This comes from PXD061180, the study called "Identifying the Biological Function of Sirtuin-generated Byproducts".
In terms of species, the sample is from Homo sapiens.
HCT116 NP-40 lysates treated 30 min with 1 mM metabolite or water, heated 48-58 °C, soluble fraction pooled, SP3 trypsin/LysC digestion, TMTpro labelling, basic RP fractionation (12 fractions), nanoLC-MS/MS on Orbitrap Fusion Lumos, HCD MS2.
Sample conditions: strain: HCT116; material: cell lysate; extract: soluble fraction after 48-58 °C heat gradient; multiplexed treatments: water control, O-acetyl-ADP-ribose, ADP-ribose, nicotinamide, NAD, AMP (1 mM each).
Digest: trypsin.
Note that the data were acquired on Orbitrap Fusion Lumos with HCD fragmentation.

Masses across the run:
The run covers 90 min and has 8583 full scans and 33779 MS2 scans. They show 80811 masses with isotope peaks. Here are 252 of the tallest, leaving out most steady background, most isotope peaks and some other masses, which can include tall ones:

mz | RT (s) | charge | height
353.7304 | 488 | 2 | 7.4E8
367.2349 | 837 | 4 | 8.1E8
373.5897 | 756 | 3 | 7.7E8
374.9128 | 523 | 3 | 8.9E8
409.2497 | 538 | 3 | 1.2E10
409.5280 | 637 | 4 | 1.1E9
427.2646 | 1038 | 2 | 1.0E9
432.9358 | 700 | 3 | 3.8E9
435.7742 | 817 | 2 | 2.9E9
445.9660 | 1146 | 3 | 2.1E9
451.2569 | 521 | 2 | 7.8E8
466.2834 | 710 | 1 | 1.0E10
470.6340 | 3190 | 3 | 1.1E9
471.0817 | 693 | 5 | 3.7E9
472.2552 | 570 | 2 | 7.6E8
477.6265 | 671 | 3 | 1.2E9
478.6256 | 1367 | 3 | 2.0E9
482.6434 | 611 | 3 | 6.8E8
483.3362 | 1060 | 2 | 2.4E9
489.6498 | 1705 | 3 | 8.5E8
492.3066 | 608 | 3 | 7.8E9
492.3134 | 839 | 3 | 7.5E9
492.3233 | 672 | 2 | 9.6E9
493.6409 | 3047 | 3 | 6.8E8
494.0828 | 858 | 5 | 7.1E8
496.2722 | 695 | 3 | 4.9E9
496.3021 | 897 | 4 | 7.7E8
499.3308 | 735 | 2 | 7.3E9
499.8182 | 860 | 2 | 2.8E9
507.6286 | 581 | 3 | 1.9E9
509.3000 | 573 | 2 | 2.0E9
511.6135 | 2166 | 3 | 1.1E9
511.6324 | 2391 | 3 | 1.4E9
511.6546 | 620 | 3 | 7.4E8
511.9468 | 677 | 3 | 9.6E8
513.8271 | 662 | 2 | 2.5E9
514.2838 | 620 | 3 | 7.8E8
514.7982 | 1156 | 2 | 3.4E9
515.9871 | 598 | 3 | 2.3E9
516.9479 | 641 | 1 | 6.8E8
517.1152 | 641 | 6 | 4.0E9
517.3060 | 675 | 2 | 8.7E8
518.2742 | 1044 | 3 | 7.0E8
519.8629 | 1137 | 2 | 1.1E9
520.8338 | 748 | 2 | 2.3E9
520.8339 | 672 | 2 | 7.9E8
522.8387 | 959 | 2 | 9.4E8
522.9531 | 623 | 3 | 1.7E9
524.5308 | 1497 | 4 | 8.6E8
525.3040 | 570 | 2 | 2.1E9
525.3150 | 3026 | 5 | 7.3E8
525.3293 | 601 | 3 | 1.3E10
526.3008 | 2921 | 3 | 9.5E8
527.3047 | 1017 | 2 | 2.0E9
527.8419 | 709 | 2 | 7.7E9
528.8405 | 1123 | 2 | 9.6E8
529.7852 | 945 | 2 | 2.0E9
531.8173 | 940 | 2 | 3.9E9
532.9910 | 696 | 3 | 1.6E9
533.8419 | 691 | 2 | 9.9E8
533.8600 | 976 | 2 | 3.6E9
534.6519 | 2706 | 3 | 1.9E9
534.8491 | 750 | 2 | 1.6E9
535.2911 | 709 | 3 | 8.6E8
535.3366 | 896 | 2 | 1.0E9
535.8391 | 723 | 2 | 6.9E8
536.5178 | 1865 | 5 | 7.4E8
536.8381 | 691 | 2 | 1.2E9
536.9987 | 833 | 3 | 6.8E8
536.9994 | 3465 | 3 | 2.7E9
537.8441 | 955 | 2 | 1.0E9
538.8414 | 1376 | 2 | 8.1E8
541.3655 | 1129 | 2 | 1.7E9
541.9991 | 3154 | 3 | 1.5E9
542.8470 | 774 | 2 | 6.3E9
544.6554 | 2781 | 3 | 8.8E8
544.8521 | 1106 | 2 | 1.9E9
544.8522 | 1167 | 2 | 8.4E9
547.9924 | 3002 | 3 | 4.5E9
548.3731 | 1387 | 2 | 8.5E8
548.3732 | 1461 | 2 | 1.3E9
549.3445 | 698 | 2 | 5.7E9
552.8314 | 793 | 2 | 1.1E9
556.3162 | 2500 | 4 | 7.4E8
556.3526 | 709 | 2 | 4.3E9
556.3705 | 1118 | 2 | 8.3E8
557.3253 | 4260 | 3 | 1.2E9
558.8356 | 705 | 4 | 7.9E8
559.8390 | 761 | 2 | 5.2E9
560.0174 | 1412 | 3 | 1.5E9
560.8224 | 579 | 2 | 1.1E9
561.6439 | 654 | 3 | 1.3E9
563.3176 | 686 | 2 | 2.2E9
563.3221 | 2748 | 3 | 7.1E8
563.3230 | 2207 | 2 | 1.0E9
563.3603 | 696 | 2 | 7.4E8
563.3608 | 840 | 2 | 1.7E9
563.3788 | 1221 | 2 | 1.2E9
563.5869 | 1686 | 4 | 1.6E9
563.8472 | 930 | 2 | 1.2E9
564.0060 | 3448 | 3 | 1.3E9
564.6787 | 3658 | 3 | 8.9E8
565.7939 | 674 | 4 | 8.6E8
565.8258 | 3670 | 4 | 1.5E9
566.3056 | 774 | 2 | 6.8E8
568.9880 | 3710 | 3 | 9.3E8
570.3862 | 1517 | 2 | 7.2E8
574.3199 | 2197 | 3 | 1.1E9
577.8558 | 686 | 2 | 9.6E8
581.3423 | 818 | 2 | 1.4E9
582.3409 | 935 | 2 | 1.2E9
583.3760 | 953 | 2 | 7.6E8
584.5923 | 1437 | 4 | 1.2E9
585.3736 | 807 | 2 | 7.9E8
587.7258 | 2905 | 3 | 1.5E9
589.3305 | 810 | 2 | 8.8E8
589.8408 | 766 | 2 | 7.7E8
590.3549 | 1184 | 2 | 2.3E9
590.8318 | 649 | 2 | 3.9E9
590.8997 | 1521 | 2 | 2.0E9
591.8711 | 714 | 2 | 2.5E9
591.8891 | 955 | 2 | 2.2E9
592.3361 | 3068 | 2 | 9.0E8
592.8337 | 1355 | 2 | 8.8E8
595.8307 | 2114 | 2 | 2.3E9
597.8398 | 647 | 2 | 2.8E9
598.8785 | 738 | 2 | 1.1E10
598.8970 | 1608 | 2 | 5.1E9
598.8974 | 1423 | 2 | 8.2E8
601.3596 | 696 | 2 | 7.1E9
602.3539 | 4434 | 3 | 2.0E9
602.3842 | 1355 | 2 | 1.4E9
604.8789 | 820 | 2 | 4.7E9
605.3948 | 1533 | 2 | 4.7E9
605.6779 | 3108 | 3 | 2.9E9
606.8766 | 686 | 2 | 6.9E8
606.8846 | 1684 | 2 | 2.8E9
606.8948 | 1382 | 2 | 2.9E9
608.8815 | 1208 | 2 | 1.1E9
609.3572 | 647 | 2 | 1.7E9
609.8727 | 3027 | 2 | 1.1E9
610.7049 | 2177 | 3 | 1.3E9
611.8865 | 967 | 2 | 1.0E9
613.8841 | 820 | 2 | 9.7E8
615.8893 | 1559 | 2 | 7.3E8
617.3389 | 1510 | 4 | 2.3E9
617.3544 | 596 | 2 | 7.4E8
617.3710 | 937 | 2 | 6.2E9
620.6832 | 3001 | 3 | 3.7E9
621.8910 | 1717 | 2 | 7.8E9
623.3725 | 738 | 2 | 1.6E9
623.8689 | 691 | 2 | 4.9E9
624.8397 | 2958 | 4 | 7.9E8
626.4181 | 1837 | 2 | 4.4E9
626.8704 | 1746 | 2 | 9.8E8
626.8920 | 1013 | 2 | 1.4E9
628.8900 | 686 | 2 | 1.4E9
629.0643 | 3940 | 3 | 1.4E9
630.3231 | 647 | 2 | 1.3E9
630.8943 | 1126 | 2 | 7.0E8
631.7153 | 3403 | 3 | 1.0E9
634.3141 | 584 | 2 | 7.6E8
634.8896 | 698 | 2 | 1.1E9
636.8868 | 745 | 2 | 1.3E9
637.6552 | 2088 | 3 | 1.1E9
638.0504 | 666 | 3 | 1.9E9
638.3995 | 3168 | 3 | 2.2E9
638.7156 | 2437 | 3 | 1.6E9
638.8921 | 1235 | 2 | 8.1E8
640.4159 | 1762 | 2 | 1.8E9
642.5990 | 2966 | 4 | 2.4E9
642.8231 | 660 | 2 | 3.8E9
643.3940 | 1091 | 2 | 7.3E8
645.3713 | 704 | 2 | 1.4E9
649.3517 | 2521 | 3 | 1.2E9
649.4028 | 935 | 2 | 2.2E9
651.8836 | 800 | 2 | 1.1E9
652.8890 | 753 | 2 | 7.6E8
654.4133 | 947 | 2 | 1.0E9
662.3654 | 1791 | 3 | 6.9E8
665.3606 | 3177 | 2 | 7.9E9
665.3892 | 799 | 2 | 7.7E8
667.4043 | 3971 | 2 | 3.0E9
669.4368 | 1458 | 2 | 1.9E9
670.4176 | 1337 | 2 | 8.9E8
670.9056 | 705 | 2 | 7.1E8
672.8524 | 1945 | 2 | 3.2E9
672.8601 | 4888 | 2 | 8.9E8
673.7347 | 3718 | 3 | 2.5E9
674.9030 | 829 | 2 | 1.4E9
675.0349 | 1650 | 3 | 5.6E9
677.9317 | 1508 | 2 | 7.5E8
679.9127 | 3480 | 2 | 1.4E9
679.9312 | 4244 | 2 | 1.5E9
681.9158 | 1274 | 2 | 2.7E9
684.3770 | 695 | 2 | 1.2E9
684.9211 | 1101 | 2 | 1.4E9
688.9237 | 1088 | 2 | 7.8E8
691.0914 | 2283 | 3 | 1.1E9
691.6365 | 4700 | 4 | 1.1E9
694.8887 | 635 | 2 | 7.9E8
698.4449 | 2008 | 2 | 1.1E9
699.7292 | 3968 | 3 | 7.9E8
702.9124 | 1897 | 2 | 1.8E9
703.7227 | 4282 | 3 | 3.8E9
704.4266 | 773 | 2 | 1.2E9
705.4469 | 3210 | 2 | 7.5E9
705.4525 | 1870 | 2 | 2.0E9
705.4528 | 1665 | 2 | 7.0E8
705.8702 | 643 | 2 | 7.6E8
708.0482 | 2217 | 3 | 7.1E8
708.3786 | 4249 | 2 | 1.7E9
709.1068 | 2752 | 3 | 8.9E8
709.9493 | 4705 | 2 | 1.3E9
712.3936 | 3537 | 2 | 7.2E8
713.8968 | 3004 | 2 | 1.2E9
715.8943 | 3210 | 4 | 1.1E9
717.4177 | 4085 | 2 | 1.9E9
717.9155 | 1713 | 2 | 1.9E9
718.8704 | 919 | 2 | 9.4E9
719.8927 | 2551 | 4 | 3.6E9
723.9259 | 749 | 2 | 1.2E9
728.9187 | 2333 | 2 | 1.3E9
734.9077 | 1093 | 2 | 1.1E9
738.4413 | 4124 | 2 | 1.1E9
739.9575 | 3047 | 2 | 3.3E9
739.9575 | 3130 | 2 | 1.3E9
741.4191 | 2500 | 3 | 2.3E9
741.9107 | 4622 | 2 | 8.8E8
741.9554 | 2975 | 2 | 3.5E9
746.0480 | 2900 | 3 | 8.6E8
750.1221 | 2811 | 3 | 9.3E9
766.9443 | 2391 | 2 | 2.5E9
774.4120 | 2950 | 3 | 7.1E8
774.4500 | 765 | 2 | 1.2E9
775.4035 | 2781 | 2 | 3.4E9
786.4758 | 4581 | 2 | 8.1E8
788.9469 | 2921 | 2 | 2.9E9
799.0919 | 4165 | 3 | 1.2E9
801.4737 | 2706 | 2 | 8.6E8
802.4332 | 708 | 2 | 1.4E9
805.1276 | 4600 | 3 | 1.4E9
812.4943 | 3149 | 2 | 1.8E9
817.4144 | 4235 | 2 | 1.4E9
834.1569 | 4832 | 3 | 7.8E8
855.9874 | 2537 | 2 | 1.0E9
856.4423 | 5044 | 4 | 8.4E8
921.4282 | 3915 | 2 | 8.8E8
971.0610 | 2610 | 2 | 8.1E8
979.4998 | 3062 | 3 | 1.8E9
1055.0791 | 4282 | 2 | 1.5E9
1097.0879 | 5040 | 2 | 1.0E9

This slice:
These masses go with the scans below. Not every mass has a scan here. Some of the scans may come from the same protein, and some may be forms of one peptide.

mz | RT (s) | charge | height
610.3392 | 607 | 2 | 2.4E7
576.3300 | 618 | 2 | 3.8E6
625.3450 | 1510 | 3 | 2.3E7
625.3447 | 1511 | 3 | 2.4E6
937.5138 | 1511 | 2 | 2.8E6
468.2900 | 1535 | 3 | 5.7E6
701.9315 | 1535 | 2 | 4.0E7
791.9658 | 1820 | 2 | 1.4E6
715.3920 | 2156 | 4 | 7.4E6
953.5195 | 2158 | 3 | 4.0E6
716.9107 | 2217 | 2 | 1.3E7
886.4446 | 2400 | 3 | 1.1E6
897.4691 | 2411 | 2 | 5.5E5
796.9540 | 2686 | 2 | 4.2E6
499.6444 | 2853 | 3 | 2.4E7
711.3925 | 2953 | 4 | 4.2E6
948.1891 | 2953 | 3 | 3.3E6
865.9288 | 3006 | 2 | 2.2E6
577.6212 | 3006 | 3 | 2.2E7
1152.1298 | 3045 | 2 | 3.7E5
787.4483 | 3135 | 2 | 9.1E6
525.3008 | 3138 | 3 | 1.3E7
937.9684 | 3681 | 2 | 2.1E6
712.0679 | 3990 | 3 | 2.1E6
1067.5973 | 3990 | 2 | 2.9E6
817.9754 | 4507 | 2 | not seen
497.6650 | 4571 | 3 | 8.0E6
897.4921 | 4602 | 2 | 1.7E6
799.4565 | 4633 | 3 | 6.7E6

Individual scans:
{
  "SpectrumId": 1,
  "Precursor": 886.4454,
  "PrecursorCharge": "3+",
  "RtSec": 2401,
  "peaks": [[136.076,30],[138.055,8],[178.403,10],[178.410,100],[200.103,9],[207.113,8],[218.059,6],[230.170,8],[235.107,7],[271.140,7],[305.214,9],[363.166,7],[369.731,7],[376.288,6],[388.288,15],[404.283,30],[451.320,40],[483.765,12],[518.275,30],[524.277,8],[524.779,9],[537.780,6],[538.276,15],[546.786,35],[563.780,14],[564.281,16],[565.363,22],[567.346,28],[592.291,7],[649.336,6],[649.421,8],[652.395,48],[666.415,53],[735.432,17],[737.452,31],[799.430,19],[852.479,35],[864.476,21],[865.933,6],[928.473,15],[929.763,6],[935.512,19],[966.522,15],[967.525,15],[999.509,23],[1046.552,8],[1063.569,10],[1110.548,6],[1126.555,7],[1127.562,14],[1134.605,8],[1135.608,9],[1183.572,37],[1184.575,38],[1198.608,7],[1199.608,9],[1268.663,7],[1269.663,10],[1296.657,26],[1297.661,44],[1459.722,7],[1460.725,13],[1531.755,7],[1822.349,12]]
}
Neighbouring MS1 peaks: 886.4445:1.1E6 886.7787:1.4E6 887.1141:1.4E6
Candidate: [+304.2071]-VYVADNC[+57.0215]GLYAQAEM[+15.9949]SNK[+304.2071] [0.99]
Protein: rRNA methyltransferase 3, mitochondrial (MRM3, Q9HC36)
Peak annotations:
- imm Y, 136.076
- int AQ, 200.103
- int YA-CO, 207.113
- int C[+57.0215]G, 218.059
- int YA, 235.107
- int AQA, 271.140
- cleaved tag, 305.214
- int YAQ, 363.166
- a1, 376.288
- b1, 404.283
- y1, 451.320
- y2, 565.363
- b2, 567.346
- y3, 652.395
- b3, 666.415
- y4-CH4SO, 735.432
- b4, 737.452
- y4, 799.430
- b5, 852.479
- y5-CH4SO, 864.476
- y5, 928.473
- y6-CH4SO, 935.512
- b6, 966.522
- b6 isotope, 967.525
- y6, 999.509
- y7-CH4SO, 1063.569
- y7-NH3, 1110.548
- b7, 1126.555
- y7, 1127.562
- y8-CH4SO, 1134.605
- y8-CH4SO isotope, 1135.608
- b8, 1183.572
- b8 isotope, 1184.575
- y8, 1198.608
- y8 isotope, 1199.608
- a9, 1268.663
- a9 isotope, 1269.663
- b9, 1296.657
- b10, 1459.722

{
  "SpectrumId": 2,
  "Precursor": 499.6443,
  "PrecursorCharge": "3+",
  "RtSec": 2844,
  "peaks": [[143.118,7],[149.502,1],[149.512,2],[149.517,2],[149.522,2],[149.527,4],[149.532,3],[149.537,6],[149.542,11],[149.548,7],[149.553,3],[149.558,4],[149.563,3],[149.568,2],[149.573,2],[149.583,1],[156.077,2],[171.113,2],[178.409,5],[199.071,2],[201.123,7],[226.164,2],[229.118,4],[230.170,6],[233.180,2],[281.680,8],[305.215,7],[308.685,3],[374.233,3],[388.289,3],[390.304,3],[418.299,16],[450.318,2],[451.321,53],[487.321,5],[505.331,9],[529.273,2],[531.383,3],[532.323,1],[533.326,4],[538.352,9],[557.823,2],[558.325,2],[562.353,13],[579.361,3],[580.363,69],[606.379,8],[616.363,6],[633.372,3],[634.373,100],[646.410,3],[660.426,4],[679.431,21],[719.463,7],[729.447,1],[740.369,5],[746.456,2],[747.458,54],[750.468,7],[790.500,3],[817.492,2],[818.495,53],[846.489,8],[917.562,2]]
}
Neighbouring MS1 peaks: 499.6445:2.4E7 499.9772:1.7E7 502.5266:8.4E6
Candidate: [+304.2071]-LSELAVEK[+304.2071] [0.99]
Protein: WD repeat and HMG-box DNA-binding protein 1 (WDHD1, O75717)
Peak annotations:
- int AV-CO, 143.118
- int AV, 171.113
- int VE-CO, 201.123
- y1 2+, 226.164
- int VE, 229.118
- y2-H2O 2+, 281.680
- cleaved tag, 305.215
- a1, 390.304
- b1, 418.299
- y1, 451.321
- b2-H2O, 487.321
- b2, 505.331
- y2-H2O, 562.353
- y2, 580.363
- a3, 606.379
- b3-H2O, 616.363
- b3, 634.373
- y3, 679.431
- a4, 719.463
- b4-H2O, 729.447
- b4, 747.458
- y4, 750.468
- a5, 790.500
- b5, 818.495
- b6, 917.562

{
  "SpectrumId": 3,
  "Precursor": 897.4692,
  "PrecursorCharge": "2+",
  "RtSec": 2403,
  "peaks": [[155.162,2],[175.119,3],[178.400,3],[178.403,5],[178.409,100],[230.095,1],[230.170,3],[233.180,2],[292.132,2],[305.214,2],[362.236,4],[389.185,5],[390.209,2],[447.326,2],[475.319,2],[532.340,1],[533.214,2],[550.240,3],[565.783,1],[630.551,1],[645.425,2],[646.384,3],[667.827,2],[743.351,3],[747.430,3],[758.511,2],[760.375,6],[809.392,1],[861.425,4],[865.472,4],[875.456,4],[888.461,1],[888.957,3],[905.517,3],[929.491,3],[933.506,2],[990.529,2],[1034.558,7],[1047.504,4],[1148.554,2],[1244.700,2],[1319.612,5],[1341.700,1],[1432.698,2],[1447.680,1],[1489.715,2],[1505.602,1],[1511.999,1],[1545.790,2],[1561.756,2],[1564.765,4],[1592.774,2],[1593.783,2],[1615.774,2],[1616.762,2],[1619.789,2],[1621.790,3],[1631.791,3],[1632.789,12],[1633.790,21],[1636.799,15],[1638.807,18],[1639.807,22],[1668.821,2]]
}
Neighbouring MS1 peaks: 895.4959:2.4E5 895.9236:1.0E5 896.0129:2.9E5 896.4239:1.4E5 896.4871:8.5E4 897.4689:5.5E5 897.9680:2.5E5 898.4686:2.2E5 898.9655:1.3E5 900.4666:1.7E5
Candidate: [+304.2071]-GLGNTWTPIC[+57.0215]NTR [0.99]
Protein: WD repeat and HMG-box DNA-binding protein 1 (WDHD1, O75717)
Peak annotations:
- y1, 175.119
- cleaved tag, 305.214
- b1, 362.236
- y3, 390.209
- a2, 447.326
- b2, 475.319
- b3, 532.340
- y4-NH3, 533.214
- y4, 550.240
- b4, 646.384
- y6-NH3, 743.351
- b5, 747.430
- y6, 760.375
- y7, 861.425
- p-H2O 2+, 888.461
- p-NH3 2+, 888.957
- a6, 905.517
- b6, 933.506
- b7, 1034.558
- y8, 1047.504
- y9, 1148.554
- b9, 1244.700
- y11, 1319.612
- y12, 1432.698

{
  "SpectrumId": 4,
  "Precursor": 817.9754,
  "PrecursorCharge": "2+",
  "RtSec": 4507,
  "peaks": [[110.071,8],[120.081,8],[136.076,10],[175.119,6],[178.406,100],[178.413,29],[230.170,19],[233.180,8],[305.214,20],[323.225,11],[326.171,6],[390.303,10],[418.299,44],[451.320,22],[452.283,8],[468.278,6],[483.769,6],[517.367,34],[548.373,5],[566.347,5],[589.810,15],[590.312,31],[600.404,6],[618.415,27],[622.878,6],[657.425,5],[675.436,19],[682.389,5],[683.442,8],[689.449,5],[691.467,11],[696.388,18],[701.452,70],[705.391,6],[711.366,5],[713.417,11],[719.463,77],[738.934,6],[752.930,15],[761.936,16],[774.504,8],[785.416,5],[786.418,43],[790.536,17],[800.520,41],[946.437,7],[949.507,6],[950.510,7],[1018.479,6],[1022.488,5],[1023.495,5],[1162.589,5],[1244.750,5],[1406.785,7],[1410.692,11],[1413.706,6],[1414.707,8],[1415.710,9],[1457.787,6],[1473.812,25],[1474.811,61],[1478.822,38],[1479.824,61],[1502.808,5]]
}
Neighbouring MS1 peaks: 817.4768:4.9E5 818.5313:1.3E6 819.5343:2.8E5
Candidate: no confident match

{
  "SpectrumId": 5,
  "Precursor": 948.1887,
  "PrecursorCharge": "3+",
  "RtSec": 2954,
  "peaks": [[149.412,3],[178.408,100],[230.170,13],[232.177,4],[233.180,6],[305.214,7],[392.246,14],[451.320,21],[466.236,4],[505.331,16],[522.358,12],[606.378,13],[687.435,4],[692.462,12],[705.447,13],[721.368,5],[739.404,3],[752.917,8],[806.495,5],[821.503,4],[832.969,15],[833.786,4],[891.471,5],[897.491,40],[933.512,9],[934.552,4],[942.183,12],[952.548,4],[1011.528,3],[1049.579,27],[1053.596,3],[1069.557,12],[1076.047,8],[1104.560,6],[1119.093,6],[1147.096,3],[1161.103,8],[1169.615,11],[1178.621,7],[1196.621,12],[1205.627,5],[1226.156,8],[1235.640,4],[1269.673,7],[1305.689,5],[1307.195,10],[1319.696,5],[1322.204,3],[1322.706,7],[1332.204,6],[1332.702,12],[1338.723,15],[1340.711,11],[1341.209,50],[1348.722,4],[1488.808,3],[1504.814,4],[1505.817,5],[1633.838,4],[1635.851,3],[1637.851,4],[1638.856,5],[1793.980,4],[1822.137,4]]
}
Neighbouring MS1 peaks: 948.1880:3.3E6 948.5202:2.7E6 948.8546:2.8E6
Candidate: [+304.2071]-SITVTQDEGIRPSTTMEGLAK[+304.2071] [0.99]
Protein: 3-ketoacyl-CoA thiolase, peroxisomal (ACAA1, P09110)
Peak annotations:
- cleaved tag, 305.214
- b1, 392.246
- y1, 451.320
- b2, 505.331
- y2, 522.358
- b3, 606.378
- b4-H2O, 687.435
- y4, 692.462
- b4, 705.447
- y11-NH3 2+, 739.404
- b11 2+, 752.917
- b5, 806.495
- y5, 821.503
- y13 2+, 832.969
- y14 2+, 897.491
- b6, 934.552
- p-H2O 3+, 942.183
- y6, 952.548
- b16 2+, 1011.528
- b7, 1049.579
- y7, 1053.596
- y17 2+, 1069.557
- b17 2+, 1076.047
- b18 2+, 1104.560
- y18 2+, 1119.093
- b19 2+, 1161.103
- y19 2+, 1169.615
- b8, 1178.621
- b20 2+, 1196.621
- y20 2+, 1226.156
- b9, 1235.640
- y10, 1338.723
- b10, 1348.722
- y14, 1793.980

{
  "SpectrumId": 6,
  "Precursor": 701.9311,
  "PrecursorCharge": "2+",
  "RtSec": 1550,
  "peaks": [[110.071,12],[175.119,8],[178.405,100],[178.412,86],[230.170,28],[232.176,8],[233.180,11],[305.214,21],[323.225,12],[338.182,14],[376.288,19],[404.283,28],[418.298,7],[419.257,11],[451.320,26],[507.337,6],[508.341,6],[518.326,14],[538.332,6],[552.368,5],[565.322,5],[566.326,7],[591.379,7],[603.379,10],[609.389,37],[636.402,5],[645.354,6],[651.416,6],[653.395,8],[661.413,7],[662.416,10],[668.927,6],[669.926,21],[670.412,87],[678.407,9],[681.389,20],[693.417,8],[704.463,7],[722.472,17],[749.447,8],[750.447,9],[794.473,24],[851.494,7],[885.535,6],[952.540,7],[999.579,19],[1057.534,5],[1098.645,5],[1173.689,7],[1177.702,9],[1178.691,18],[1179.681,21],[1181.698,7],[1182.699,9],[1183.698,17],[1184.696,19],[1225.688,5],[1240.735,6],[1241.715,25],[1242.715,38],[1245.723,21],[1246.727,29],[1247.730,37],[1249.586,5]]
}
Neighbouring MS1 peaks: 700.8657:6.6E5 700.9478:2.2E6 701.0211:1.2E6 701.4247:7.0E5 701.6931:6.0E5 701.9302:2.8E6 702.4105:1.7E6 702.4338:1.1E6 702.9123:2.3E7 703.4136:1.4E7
Candidate: [+304.2071]-VNYIGTK[+304.2071] [0.99]
Protein: Sterol-4-alpha-carboxylate 3-dehydrogenase, decarboxylating (NSDHL, Q15738)
Peak annotations:
- cleaved tag, 305.214
- a1, 376.288
- b1, 404.283
- y1, 451.320
- b2, 518.326
- y2, 552.368
- y3-H2O, 591.379
- y3, 609.389
- a3, 653.395
- b3, 681.389
- p-NH3 2+, 693.417
- y4-H2O, 704.463
- y4, 722.472
- b4, 794.473
- b5, 851.494
- y5, 885.535
- b6, 952.540
- y6, 999.579

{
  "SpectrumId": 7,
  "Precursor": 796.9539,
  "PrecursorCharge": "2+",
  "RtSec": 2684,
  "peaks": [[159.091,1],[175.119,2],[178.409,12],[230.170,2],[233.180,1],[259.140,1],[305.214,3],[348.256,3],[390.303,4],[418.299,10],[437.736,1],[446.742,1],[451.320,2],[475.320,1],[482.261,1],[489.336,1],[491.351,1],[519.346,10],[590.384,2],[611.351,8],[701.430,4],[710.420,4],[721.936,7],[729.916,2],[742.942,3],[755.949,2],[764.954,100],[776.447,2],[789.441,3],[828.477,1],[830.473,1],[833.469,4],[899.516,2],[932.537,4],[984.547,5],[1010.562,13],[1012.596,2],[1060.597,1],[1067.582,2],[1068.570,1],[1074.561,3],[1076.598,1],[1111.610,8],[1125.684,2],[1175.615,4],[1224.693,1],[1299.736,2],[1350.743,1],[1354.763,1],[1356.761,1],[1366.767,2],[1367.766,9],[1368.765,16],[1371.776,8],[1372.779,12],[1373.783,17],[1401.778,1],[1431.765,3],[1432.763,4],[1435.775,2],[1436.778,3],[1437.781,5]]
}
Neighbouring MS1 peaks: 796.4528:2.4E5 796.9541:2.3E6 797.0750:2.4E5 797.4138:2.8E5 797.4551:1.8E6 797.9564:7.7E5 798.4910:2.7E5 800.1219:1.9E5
Candidate: [+304.2071]-LTPM[+15.9949]EALLQTR [0.90]
Protein: Dual E2 ubiquitin-conjugating enzyme/E3 ubiquitin-protein ligase BIRC6 (BIRC6, Q9NR09)
Peak annotations:
- y1, 175.119
- y2-NH3, 259.140
- cleaved tag, 305.214
- a1, 390.303
- b1, 418.299
- a2, 491.351
- b2, 519.346
- y6, 701.430
- p-CH4SO 2+, 764.954
- b5-CH4SO, 828.477
- y7, 830.473
- b6-CH4SO, 899.516
- y9-CH4SO, 1010.562
- b7-CH4SO, 1012.596
- y9, 1074.561
- b7, 1076.598
- y10-CH4SO, 1111.610
- b8-CH4SO, 1125.684
- y10, 1175.615
- b9-H2O, 1299.736

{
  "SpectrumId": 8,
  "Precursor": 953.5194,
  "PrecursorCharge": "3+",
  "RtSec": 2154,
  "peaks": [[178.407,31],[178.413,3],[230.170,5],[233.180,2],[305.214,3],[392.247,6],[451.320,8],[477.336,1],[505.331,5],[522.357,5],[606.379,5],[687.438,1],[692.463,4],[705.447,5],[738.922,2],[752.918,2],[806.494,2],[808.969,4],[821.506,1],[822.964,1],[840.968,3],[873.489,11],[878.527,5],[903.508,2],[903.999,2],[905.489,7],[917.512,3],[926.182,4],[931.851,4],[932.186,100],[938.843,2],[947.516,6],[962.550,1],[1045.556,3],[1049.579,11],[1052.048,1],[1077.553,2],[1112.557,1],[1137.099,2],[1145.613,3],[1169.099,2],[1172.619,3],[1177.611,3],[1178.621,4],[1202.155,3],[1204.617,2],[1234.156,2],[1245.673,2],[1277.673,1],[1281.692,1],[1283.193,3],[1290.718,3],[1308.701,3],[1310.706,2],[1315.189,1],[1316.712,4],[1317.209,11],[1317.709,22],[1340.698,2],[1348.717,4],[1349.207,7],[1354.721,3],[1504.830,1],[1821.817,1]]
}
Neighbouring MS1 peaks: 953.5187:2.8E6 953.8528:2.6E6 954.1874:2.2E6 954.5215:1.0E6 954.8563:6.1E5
Against scan 5, this peptide measures about 15.99 Da heavier. Recurring here: that scan's b7, b8, b10, b11 2+, y1, y2, y4 and y5. Moved by the same mass, divided by the ion's charge: that scan's b18 2+ to 1112.557, b19 2+ to 1169.099, b20 2+ to 1204.617, y10 to 1354.721, y13 2+ to 840.968.
Candidate: [+304.2071]-SITVTQDEGIRPSTTM[+15.9949]EGLAK[+304.2071] [0.99]
Protein: 3-ketoacyl-CoA thiolase, peroxisomal (ACAA1, P09110)
Peak annotations:
- cleaved tag, 305.214
- b1, 392.247
- y1, 451.320
- a2, 477.336
- b2, 505.331
- y2, 522.357
- b3, 606.379
- b4-H2O, 687.438
- y4, 692.463
- b4, 705.447
- b11 2+, 752.918
- b5, 806.494
- y13-CH4SO 2+, 808.969
- y5, 821.506
- y13 2+, 840.968
- y14-CH4SO 2+, 873.489
- y14 2+, 905.489
- p-CH4SO 3+, 932.186
- p-H2O 3+, 947.516
- y17-CH4SO 2+, 1045.556
- b7, 1049.579
- y17 2+, 1077.553
- b18 2+, 1112.557
- y19-CH4SO 2+, 1145.613
- b19 2+, 1169.099
- y19 2+, 1177.611
- b8, 1178.621
- y20-CH4SO 2+, 1202.155
- b20 2+, 1204.617
- y20 2+, 1234.156
- y10-CH4SO, 1290.718
- b10, 1348.717
- y10, 1354.721
- b11, 1504.830

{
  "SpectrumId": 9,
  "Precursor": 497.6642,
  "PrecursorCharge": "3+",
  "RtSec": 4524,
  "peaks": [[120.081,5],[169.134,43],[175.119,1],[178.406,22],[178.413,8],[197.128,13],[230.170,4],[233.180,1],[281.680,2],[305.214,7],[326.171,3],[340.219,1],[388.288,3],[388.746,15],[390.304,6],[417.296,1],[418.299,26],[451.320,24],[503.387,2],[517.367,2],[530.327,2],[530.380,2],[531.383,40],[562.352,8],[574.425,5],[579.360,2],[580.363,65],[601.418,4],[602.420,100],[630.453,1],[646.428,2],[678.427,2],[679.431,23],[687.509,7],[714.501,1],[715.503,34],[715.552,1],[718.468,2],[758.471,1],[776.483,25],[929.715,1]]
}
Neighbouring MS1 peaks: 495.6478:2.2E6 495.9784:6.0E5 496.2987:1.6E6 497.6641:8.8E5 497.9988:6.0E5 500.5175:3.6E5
Candidate: [+304.2071]-LLAIPVEK[+304.2071] [0.99]
Protein: WD repeat and HMG-box DNA-binding protein 1 (WDHD1, O75717)
Peak annotations:
- int PV-CO, 169.134
- int PV, 197.128
- y2-H2O 2+, 281.680
- cleaved tag, 305.214
- int PVE, 326.171
- y3 2+, 340.219
- y4 2+, 388.746
- a1, 390.304
- b1, 418.299
- y1, 451.320
- a2, 503.387
- b2, 531.383
- y2-H2O, 562.352
- a3, 574.425
- y2, 580.363
- b3, 602.420
- y3, 679.431
- a4, 687.509
- b4, 715.503
- y4-H2O, 758.471
- y4, 776.483

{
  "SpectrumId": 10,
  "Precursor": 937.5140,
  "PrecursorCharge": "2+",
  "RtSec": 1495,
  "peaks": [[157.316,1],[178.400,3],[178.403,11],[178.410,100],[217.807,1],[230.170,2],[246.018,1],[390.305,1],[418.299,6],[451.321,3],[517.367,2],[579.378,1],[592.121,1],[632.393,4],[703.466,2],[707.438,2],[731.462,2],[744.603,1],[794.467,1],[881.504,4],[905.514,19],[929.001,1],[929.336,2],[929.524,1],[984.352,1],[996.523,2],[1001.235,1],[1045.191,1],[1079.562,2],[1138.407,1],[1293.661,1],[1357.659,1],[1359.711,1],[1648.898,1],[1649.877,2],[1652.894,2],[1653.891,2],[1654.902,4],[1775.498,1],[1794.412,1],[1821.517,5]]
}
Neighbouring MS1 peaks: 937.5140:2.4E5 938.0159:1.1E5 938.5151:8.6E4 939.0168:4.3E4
Candidate: [+304.2071]-IVDVM[+15.9949]DSSQQK[+304.2071] [0.90]
Protein: WD repeat and HMG-box DNA-binding protein 1 (WDHD1, O75717)
Peak annotations:
- a1, 390.305
- b1, 418.299
- y1, 451.321
- b2, 517.367
- y2, 579.378
- b3, 632.393
- a4, 703.466
- y3, 707.438
- b4, 731.462
- y4, 794.467
- y5, 881.504
- p-CH4SO 2+, 905.514
- p-NH3 2+, 929.001
- b6-CH4SO, 929.524
- y6, 996.523
- y7-CH4SO, 1079.562
- y9-CH4SO, 1293.661
- y9, 1357.659
- b10-CH4SO, 1359.711

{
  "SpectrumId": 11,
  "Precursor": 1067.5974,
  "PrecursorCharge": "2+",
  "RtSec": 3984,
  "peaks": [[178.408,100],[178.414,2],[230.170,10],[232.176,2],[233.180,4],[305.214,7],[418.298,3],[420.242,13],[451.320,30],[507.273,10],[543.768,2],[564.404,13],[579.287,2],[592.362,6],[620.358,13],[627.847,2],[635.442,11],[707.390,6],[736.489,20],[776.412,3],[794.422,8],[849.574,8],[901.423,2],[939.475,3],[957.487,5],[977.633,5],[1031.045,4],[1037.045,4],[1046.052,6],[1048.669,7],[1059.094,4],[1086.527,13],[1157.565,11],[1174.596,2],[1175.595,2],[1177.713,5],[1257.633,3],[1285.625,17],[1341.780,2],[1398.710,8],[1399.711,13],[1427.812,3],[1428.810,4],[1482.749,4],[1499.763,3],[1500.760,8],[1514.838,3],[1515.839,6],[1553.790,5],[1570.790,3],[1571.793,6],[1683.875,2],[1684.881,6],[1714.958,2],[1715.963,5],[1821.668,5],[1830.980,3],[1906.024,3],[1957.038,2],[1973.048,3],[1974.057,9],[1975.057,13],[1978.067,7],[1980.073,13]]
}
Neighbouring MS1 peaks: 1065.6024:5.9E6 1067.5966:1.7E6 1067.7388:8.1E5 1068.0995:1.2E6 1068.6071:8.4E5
Candidate: [+304.2071]-DSISSYEAQITALK[+304.2071] [0.99]
Protein: Rab GTPase-binding effector protein 2 (RABEP2, Q9H5N1)
Peak annotations:
- cleaved tag, 305.214
- b1, 420.242
- y1, 451.320
- b2, 507.273
- y2, 564.404
- a3, 592.362
- b3, 620.358
- y3, 635.442
- b4, 707.390
- y4, 736.489
- b5-H2O, 776.412
- b5, 794.422
- y5, 849.574
- b6-H2O, 939.475
- b6, 957.487
- y6, 977.633
- y7, 1048.669
- p-NH3 2+, 1059.094
- b7, 1086.527
- b8, 1157.565
- y8, 1177.713
- a9, 1257.633
- b9, 1285.625
- b10, 1398.710
- b10 isotope, 1399.711
- y10, 1427.812
- y10 isotope, 1428.810
- b11, 1499.763
- y11, 1514.838
- b12, 1570.790
- b13, 1683.875
- y13, 1714.958

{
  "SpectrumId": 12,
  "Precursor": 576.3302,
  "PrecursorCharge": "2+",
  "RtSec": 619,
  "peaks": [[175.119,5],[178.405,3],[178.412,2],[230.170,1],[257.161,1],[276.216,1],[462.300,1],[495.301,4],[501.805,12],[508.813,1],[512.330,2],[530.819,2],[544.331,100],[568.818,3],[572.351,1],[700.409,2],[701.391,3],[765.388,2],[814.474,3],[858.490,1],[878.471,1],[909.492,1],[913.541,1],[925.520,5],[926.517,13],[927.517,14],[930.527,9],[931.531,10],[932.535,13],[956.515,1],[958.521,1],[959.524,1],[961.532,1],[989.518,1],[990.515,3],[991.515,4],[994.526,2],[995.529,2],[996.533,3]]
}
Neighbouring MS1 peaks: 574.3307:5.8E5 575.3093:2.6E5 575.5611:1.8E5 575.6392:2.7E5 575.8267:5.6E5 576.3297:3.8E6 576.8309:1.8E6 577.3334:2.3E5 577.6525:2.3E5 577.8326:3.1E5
Candidate: [+304.2071]-M[+15.9949]QGQIVR [0.90]
Protein: WD40 repeat-containing protein SMU1 (SMU1, Q2TAY7)
Peak annotations:
- y1, 175.119
- y2-NH3, 257.161
- p-CH4SO 2+, 544.331
- y5, 572.351
- y6, 700.409
- b4-CH4SO, 701.391
- b4, 765.388
- b5-CH4SO, 814.474
- b5, 878.471
- b6-CH4SO, 913.541
- b6-H2O, 959.524

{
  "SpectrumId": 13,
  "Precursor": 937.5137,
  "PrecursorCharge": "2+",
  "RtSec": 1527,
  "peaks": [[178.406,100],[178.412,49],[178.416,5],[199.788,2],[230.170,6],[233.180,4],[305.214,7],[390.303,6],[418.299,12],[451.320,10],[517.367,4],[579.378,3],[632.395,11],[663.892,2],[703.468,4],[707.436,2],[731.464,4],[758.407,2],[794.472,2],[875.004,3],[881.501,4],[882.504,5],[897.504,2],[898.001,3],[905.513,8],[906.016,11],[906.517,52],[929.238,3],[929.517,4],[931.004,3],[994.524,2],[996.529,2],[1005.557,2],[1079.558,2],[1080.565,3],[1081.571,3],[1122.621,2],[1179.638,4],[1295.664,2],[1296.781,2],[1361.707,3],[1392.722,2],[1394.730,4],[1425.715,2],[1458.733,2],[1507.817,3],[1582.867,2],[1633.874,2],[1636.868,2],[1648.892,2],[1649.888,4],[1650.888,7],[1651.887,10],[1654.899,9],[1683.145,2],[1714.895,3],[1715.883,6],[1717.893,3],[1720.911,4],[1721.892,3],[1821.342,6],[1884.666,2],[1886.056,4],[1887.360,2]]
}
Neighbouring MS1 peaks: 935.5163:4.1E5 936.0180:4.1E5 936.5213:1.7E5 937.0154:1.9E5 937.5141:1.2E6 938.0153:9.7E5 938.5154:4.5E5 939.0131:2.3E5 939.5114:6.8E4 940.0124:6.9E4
The same precursor as scan 10. Recurring here: scan 10's b3, b4, y1, y2, y3, y4, y5 and y6.
Candidate: [+304.2071]-IVDVM[+15.9949]DSSQQK[+304.2071] [0.90]
Protein: WD repeat and HMG-box DNA-binding protein 1 (WDHD1, O75717)
Peak annotations:
- cleaved tag, 305.214
- a1, 390.303
- b1, 418.299
- y1, 451.320
- b2, 517.367
- y2, 579.378
- b3, 632.395
- a4, 703.468
- y3, 707.436
- b4, 731.464
- y4, 794.472
- y5, 881.501
- p-CH4SO 2+, 905.513
- p-CH4SO 2+ isotope, 906.016
- y6, 996.529
- b7, 1080.565
- b7 isotope, 1081.571
- y10-CH4SO, 1392.722

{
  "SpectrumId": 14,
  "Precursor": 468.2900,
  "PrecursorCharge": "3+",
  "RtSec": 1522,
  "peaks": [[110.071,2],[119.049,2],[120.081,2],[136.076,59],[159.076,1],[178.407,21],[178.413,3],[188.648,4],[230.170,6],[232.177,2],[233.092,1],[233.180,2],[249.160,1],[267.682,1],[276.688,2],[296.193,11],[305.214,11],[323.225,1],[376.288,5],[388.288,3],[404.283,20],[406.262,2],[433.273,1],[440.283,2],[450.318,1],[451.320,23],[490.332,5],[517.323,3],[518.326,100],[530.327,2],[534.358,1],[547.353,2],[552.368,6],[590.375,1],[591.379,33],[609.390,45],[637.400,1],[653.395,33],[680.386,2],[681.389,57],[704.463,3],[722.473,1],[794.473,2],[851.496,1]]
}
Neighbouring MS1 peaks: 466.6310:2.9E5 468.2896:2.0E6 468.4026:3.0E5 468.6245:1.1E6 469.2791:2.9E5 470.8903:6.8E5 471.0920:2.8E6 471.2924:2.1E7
Same neutral mass as scan 6, at another charge and at about the same time. Recurring here: scan 6's b2, b3, b4, b5, y1, y2, y3 and y4.
Candidate: [+304.2071]-VNYIGTK[+304.2071] [0.95]
Protein: Sterol-4-alpha-carboxylate 3-dehydrogenase, decarboxylating (NSDHL, Q15738)
Peak annotations:
- imm Y, 136.076
- int GT, 159.076
- y2-H2O 2+, 267.682
- y2 2+, 276.688
- y3-H2O 2+, 296.193
- cleaved tag, 305.214
- a1, 376.288
- b1, 404.283
- y1, 451.320
- a2, 490.332
- b2, 518.326
- y2-H2O, 534.358
- y2, 552.368
- y3-H2O, 591.379
- y3, 609.390
- a3, 653.395
- b3, 681.389
- y4-H2O, 704.463
- y4, 722.473
- b4, 794.473
- b5, 851.496

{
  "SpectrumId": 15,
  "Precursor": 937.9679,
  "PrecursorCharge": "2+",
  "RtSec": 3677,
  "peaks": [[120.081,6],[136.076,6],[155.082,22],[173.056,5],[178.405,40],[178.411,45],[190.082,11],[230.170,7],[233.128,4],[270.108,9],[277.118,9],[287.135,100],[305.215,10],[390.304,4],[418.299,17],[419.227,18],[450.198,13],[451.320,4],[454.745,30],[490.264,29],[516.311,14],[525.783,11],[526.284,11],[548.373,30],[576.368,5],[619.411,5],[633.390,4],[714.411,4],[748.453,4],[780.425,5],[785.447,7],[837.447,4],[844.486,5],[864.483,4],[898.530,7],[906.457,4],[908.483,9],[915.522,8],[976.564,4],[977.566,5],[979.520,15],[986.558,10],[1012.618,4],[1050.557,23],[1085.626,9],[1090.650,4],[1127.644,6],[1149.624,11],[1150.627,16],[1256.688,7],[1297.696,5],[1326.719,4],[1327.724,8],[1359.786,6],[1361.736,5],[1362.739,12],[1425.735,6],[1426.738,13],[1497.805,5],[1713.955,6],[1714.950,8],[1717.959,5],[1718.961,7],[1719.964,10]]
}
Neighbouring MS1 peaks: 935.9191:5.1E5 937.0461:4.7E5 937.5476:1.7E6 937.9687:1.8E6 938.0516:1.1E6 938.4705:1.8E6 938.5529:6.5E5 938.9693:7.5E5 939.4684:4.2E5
Candidate: [+304.2071]-IGTGM[+15.9949]GAAAVFEYPGN [0.99]
Protein: 3-ketoacyl-CoA thiolase, peroxisomal (ACAA1, P09110)
Peak annotations:
- imm F, 120.081
- imm Y, 136.076
- y2-NH3, 173.056
- y2, 190.082
- y3-NH3, 270.108
- y3, 287.135
- cleaved tag, 305.215
- a1, 390.304
- b1, 418.299
- y4, 450.198
- a3, 548.373
- b3, 576.368
- b4, 633.390
- b5, 780.425
- b6, 837.447
- b7-CH4SO, 844.486
- b7, 908.483
- b8-CH4SO, 915.522
- b8, 979.520
- b9-CH4SO, 986.558
- b9, 1050.557
- b10-CH4SO, 1085.626
- b10, 1149.624
- b10 isotope, 1150.627
- b12-CH4SO, 1361.736
- b12, 1425.735

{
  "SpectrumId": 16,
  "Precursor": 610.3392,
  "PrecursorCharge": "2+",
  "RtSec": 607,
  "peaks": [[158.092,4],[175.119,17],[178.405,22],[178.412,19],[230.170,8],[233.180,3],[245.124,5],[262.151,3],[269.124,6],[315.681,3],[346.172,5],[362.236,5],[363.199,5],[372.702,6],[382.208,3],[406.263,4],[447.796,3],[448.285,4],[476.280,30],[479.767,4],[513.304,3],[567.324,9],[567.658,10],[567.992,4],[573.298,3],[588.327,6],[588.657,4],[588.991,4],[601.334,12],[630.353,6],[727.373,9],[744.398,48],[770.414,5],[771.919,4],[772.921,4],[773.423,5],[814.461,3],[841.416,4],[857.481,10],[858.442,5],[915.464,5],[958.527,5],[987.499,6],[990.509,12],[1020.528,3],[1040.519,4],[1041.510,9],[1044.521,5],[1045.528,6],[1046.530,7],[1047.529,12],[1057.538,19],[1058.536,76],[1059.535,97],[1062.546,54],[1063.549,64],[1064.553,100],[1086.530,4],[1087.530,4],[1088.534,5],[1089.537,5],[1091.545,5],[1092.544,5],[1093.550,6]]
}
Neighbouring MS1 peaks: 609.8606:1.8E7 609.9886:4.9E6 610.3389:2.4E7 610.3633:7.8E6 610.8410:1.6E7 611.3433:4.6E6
Candidate: [+304.2071]-GNPGNITSR [0.99]
Protein: 3-ketoacyl-CoA thiolase, peroxisomal (ACAA1, P09110)
Peak annotations:
- y1-NH3, 158.092
- y1, 175.119
- y2-NH3, 245.124
- y2, 262.151
- int NPG, 269.124
- y3-NH3, 346.172
- b1, 362.236
- y3, 363.199
- y7 2+, 372.702
- int PGNI, 382.208
- a2, 448.285
- b2, 476.280
- y5-NH3, 573.298
- p-H2O 2+, 601.334
- b4, 630.353
- b5-NH3, 727.373
- b5, 744.398
- y8-NH3, 841.416
- b6, 857.481
- y8, 858.442
- b7, 958.527

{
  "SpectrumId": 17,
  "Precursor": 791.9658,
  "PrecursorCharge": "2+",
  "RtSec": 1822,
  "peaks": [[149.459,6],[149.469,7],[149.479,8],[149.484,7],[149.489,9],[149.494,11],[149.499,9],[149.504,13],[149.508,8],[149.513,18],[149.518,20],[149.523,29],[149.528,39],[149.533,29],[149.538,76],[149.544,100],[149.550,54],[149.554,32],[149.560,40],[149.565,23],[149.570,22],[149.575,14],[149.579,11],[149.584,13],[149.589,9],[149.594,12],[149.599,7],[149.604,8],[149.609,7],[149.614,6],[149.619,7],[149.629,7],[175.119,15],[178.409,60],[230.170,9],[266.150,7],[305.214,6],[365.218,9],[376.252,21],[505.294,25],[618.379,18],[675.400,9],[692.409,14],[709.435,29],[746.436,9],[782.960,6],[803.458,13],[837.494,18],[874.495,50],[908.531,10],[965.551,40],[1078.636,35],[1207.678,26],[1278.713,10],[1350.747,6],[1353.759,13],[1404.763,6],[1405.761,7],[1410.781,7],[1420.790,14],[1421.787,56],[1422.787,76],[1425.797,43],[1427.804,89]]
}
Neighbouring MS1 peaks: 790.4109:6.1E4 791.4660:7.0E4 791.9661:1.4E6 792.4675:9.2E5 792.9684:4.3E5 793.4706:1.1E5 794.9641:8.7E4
Candidate: [+304.2071]-AELGAGAPPAVVAR [0.99]
Protein: MAP7 domain-containing protein 1 (MAP7D1, Q3KQU3)
Peak annotations:
- y1, 175.119
- int APP, 266.150
- cleaved tag, 305.214
- int PPAV, 365.218
- b1, 376.252
- b2, 505.294
- b3, 618.379
- b4, 675.400
- y7-NH3, 692.409
- y7, 709.435
- b5, 746.436
- p-H2O 2+, 782.960
- b6, 803.458
- y9, 837.494
- b7, 874.495
- y10, 908.531
- y11, 965.551
- y12, 1078.636
- y13, 1207.678

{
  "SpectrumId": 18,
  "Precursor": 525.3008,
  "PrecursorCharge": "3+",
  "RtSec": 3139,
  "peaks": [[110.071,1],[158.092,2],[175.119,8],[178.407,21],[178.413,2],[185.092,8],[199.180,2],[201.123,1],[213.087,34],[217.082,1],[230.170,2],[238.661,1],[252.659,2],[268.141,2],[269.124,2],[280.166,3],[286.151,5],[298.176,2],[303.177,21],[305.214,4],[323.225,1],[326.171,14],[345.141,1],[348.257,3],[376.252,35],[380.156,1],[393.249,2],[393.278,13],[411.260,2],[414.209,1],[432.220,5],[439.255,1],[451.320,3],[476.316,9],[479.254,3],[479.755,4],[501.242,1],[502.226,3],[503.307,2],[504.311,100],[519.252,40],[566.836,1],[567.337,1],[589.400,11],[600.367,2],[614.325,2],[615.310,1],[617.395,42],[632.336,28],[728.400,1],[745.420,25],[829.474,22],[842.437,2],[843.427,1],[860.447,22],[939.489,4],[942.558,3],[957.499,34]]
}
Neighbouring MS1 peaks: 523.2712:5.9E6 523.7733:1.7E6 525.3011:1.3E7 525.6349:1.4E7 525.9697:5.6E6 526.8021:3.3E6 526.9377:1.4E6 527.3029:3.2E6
Candidate: [+304.2071]-AQLPDLLSEQR [0.99]
Protein: Rab GTPase-binding effector protein 2 (RABEP2, Q9H5N1)
Peak annotations:
- y1-NH3, 158.092
- y1, 175.119
- int PD-CO, 185.092
- int LS, 201.123
- int PD, 213.087
- int SE, 217.082
- y2-NH3, 286.151
- y2, 303.177
- cleaved tag, 305.214
- int LPD, 326.171
- int SEQ, 345.141
- a1, 348.257
- b1, 376.252
- y3-H2O, 414.209
- y3, 432.220
- int LPDL, 439.255
- a2, 476.316
- y8 2+, 479.254
- y8 2+ isotope, 479.755
- y4-H2O, 501.242
- y4-NH3, 502.226
- b2, 504.311
- y4, 519.252
- a3, 589.400
- b3-NH3, 600.367
- y5-H2O, 614.325
- y5-NH3, 615.310
- b3, 617.395
- y5, 632.336
- y6-NH3, 728.400
- y6, 745.420
- b5, 829.474
- y7-H2O, 842.437
- y7-NH3, 843.427
- y7, 860.447
- y8-H2O, 939.489
- b6, 942.558
- y8, 957.499

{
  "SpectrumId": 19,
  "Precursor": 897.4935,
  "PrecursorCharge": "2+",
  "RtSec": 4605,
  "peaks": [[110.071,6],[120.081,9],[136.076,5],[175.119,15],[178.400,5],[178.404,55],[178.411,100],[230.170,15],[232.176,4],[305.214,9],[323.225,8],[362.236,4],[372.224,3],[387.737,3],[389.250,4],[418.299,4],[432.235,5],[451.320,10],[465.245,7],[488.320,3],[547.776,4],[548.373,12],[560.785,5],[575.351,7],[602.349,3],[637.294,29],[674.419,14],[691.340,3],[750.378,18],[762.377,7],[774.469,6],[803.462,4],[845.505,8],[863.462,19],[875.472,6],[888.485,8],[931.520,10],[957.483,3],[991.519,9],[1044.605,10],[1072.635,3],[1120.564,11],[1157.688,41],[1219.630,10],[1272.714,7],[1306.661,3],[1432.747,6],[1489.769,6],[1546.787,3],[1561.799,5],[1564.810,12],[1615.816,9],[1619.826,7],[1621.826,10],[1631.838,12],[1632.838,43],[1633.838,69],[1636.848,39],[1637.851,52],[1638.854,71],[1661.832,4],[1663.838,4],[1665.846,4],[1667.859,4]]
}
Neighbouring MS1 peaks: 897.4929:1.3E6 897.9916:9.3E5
Candidate: [+304.2071]-GC[+57.0215]DLLQEVSVTIR [0.99]
Protein: Dual E2 ubiquitin-conjugating enzyme/E3 ubiquitin-protein ligase BIRC6 (BIRC6, Q9NR09)
Peak annotations:
- y1, 175.119
- cleaved tag, 305.214
- b1, 362.236
- y3-NH3, 372.224
- y3, 389.250
- y4, 488.320
- y5, 575.351
- b3, 637.294
- y6, 674.419
- b4, 750.378
- y7, 803.462
- b5, 863.462
- p-H2O 2+, 888.485
- y8, 931.520
- b6, 991.519
- y9, 1044.605
- b7, 1120.564
- y10, 1157.688
- b8, 1219.630
- y11, 1272.714
- b9, 1306.661
- y12, 1432.747

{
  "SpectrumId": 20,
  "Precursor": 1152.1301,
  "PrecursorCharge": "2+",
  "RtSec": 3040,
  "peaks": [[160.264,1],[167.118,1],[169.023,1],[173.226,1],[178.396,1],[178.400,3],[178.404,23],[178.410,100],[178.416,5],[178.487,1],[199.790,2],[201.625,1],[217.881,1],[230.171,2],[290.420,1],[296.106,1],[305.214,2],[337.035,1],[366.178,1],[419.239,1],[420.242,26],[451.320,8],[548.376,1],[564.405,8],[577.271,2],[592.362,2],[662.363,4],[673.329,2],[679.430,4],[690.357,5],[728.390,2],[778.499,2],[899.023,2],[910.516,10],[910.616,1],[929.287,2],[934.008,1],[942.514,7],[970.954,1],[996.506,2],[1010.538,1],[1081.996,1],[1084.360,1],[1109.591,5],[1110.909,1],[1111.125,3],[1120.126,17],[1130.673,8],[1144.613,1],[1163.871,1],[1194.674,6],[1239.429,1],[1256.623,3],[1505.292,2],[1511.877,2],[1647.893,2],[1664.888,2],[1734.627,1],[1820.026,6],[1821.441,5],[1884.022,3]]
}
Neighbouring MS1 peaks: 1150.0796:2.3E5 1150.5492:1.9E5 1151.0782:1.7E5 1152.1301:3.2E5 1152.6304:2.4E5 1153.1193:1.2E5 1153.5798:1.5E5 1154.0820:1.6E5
Candidate: [+304.2071]-DPPNGPNLPM[+15.9949]ATVDIK[+304.2071] [0.99]
Protein: Actin nucleation-promoting factor WASL (WASL, O00401)
Peak annotations:
- cleaved tag, 305.214
- int PPNG, 366.178
- b1, 420.242
- y1, 451.320
- y2, 564.405
- int PPNGPN, 577.271
- y3, 679.430
- b4, 728.390
- y4, 778.499
- y15-CH4SO 2+, 910.516
- y15-NH3 2+, 934.008
- y15 2+, 942.514
- b7, 996.506
- b8, 1109.591
- p-CH4SO 2+, 1120.126
- y8-CH4SO, 1130.673
- y8, 1194.674
- y12-CH4SO, 1511.877
- y15-CH4SO, 1820.026
- y15, 1884.022

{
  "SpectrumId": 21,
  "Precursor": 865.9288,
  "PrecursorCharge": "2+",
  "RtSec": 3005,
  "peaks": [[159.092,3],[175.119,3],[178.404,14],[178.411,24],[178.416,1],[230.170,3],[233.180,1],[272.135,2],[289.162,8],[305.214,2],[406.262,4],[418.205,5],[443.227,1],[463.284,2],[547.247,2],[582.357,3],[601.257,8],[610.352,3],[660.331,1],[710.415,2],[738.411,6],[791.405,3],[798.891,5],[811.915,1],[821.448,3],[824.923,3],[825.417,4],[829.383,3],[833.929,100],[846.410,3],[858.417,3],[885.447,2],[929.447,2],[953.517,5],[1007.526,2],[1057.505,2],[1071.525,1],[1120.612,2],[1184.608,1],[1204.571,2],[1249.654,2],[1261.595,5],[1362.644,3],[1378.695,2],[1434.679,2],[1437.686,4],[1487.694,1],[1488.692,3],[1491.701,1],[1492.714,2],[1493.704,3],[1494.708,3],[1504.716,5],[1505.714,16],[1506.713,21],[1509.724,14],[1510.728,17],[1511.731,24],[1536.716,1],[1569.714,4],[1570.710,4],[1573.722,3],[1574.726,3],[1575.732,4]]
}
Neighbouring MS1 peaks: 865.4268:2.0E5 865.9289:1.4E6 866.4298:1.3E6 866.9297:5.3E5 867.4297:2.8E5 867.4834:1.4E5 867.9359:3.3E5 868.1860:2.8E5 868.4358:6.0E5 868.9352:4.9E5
Candidate: [+304.2071]-TGFQM[+15.9949]WLEENR [0.90]
Protein: WD repeat and HMG-box DNA-binding protein 1 (WDHD1, O75717)
Peak annotations:
- imm W, 159.092
- y1, 175.119
- y2-NH3, 272.135
- y2, 289.162
- cleaved tag, 305.214
- b1, 406.262
- y3, 418.205
- b2, 463.284
- y4, 547.247
- a3, 582.357
- b3, 610.352
- y5, 660.331
- a4, 710.415
- b4, 738.411
- b5-CH4SO, 821.448
- y6-NH3, 829.383
- p-CH4SO 2+, 833.929
- y6, 846.410
- b5, 885.447
- y7-CH4SO, 929.447
- b6-CH4SO, 1007.526
- y8-CH4SO, 1057.505
- b6, 1071.525
- b7-CH4SO, 1120.612
- b7, 1184.608
- y9-CH4SO, 1204.571
- b8-CH4SO, 1249.654
- y10-CH4SO, 1261.595
- b9-CH4SO, 1378.695

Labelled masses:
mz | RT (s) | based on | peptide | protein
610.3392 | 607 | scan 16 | [+304.2071]-GNPGNITSR | ACAA1
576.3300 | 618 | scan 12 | [+304.2071]-M[+15.9949]QGQIVR | SMU1
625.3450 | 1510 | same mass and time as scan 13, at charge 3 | [+304.2071]-IVDVM[+15.9949]DSSQQK[+304.2071] | WDHD1
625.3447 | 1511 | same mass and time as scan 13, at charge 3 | [+304.2071]-IVDVM[+15.9949]DSSQQK[+304.2071] | WDHD1
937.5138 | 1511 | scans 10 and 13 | [+304.2071]-IVDVM[+15.9949]DSSQQK[+304.2071] | WDHD1
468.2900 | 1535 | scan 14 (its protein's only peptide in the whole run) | [+304.2071]-VNYIGTK[+304.2071] | NSDHL (rests on one peptide)
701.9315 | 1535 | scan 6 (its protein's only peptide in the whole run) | [+304.2071]-VNYIGTK[+304.2071] | NSDHL (rests on one peptide)
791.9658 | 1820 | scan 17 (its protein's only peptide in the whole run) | [+304.2071]-AELGAGAPPAVVAR | MAP7D1 (rests on one peptide)
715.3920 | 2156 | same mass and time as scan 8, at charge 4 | [+304.2071]-SITVTQDEGIRPSTTM[+15.9949]EGLAK[+304.2071] | ACAA1
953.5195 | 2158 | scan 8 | [+304.2071]-SITVTQDEGIRPSTTM[+15.9949]EGLAK[+304.2071] | ACAA1
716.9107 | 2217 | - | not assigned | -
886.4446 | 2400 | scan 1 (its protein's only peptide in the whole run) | [+304.2071]-VYVADNC[+57.0215]GLYAQAEM[+15.9949]SNK[+304.2071] | MRM3 (rests on one peptide)
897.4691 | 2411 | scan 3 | [+304.2071]-GLGNTWTPIC[+57.0215]NTR | WDHD1
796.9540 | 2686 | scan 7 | [+304.2071]-LTPM[+15.9949]EALLQTR | BIRC6
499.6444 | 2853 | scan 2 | [+304.2071]-LSELAVEK[+304.2071] | WDHD1
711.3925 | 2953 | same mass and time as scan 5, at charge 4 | [+304.2071]-SITVTQDEGIRPSTTMEGLAK[+304.2071] | ACAA1
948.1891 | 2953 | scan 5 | [+304.2071]-SITVTQDEGIRPSTTMEGLAK[+304.2071] | ACAA1
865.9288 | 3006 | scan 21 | [+304.2071]-TGFQM[+15.9949]WLEENR | WDHD1
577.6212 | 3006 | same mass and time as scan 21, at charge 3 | [+304.2071]-TGFQM[+15.9949]WLEENR | WDHD1
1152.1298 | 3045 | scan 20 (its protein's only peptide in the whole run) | [+304.2071]-DPPNGPNLPM[+15.9949]ATVDIK[+304.2071] | WASL (rests on one peptide)
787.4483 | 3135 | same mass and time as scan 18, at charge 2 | [+304.2071]-AQLPDLLSEQR | RABEP2
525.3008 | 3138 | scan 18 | [+304.2071]-AQLPDLLSEQR | RABEP2
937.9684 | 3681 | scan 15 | [+304.2071]-IGTGM[+15.9949]GAAAVFEYPGN | ACAA1
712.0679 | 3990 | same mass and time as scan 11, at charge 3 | [+304.2071]-DSISSYEAQITALK[+304.2071] | RABEP2
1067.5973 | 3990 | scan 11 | [+304.2071]-DSISSYEAQITALK[+304.2071] | RABEP2
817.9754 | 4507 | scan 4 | not assigned | -
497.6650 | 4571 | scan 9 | [+304.2071]-LLAIPVEK[+304.2071] | WDHD1
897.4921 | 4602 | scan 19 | [+304.2071]-GC[+57.0215]DLLQEVSVTIR | BIRC6
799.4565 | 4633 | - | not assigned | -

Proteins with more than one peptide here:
- Scans 2, 3, 9, 10, 13 and 21: 5 peptides of WD repeat and HMG-box DNA-binding protein 1 (WDHD1, O75717). These scans cover residues 120-130, 201-208, 653-665, 812-819 and 1020-1030 of its 1129 residues.
- Scans 5, 8, 15 and 16: 3 peptides of 3-ketoacyl-CoA thiolase, peroxisomal (ACAA1, P09110). These scans cover residues 159-167, 239-259 and 409-424 of its 424 residues.
- Scans 7 and 19: 2 peptides of Dual E2 ubiquitin-conjugating enzyme/E3 ubiquitin-protein ligase BIRC6 (BIRC6, Q9NR09). These scans cover residues 1292-1304 and 1485-1495 of its 4857 residues.
- Scans 11 and 18: 2 peptides of Rab GTPase-binding effector protein 2 (RABEP2, Q9H5N1). These scans cover residues 92-105 and 498-508 of its 569 residues.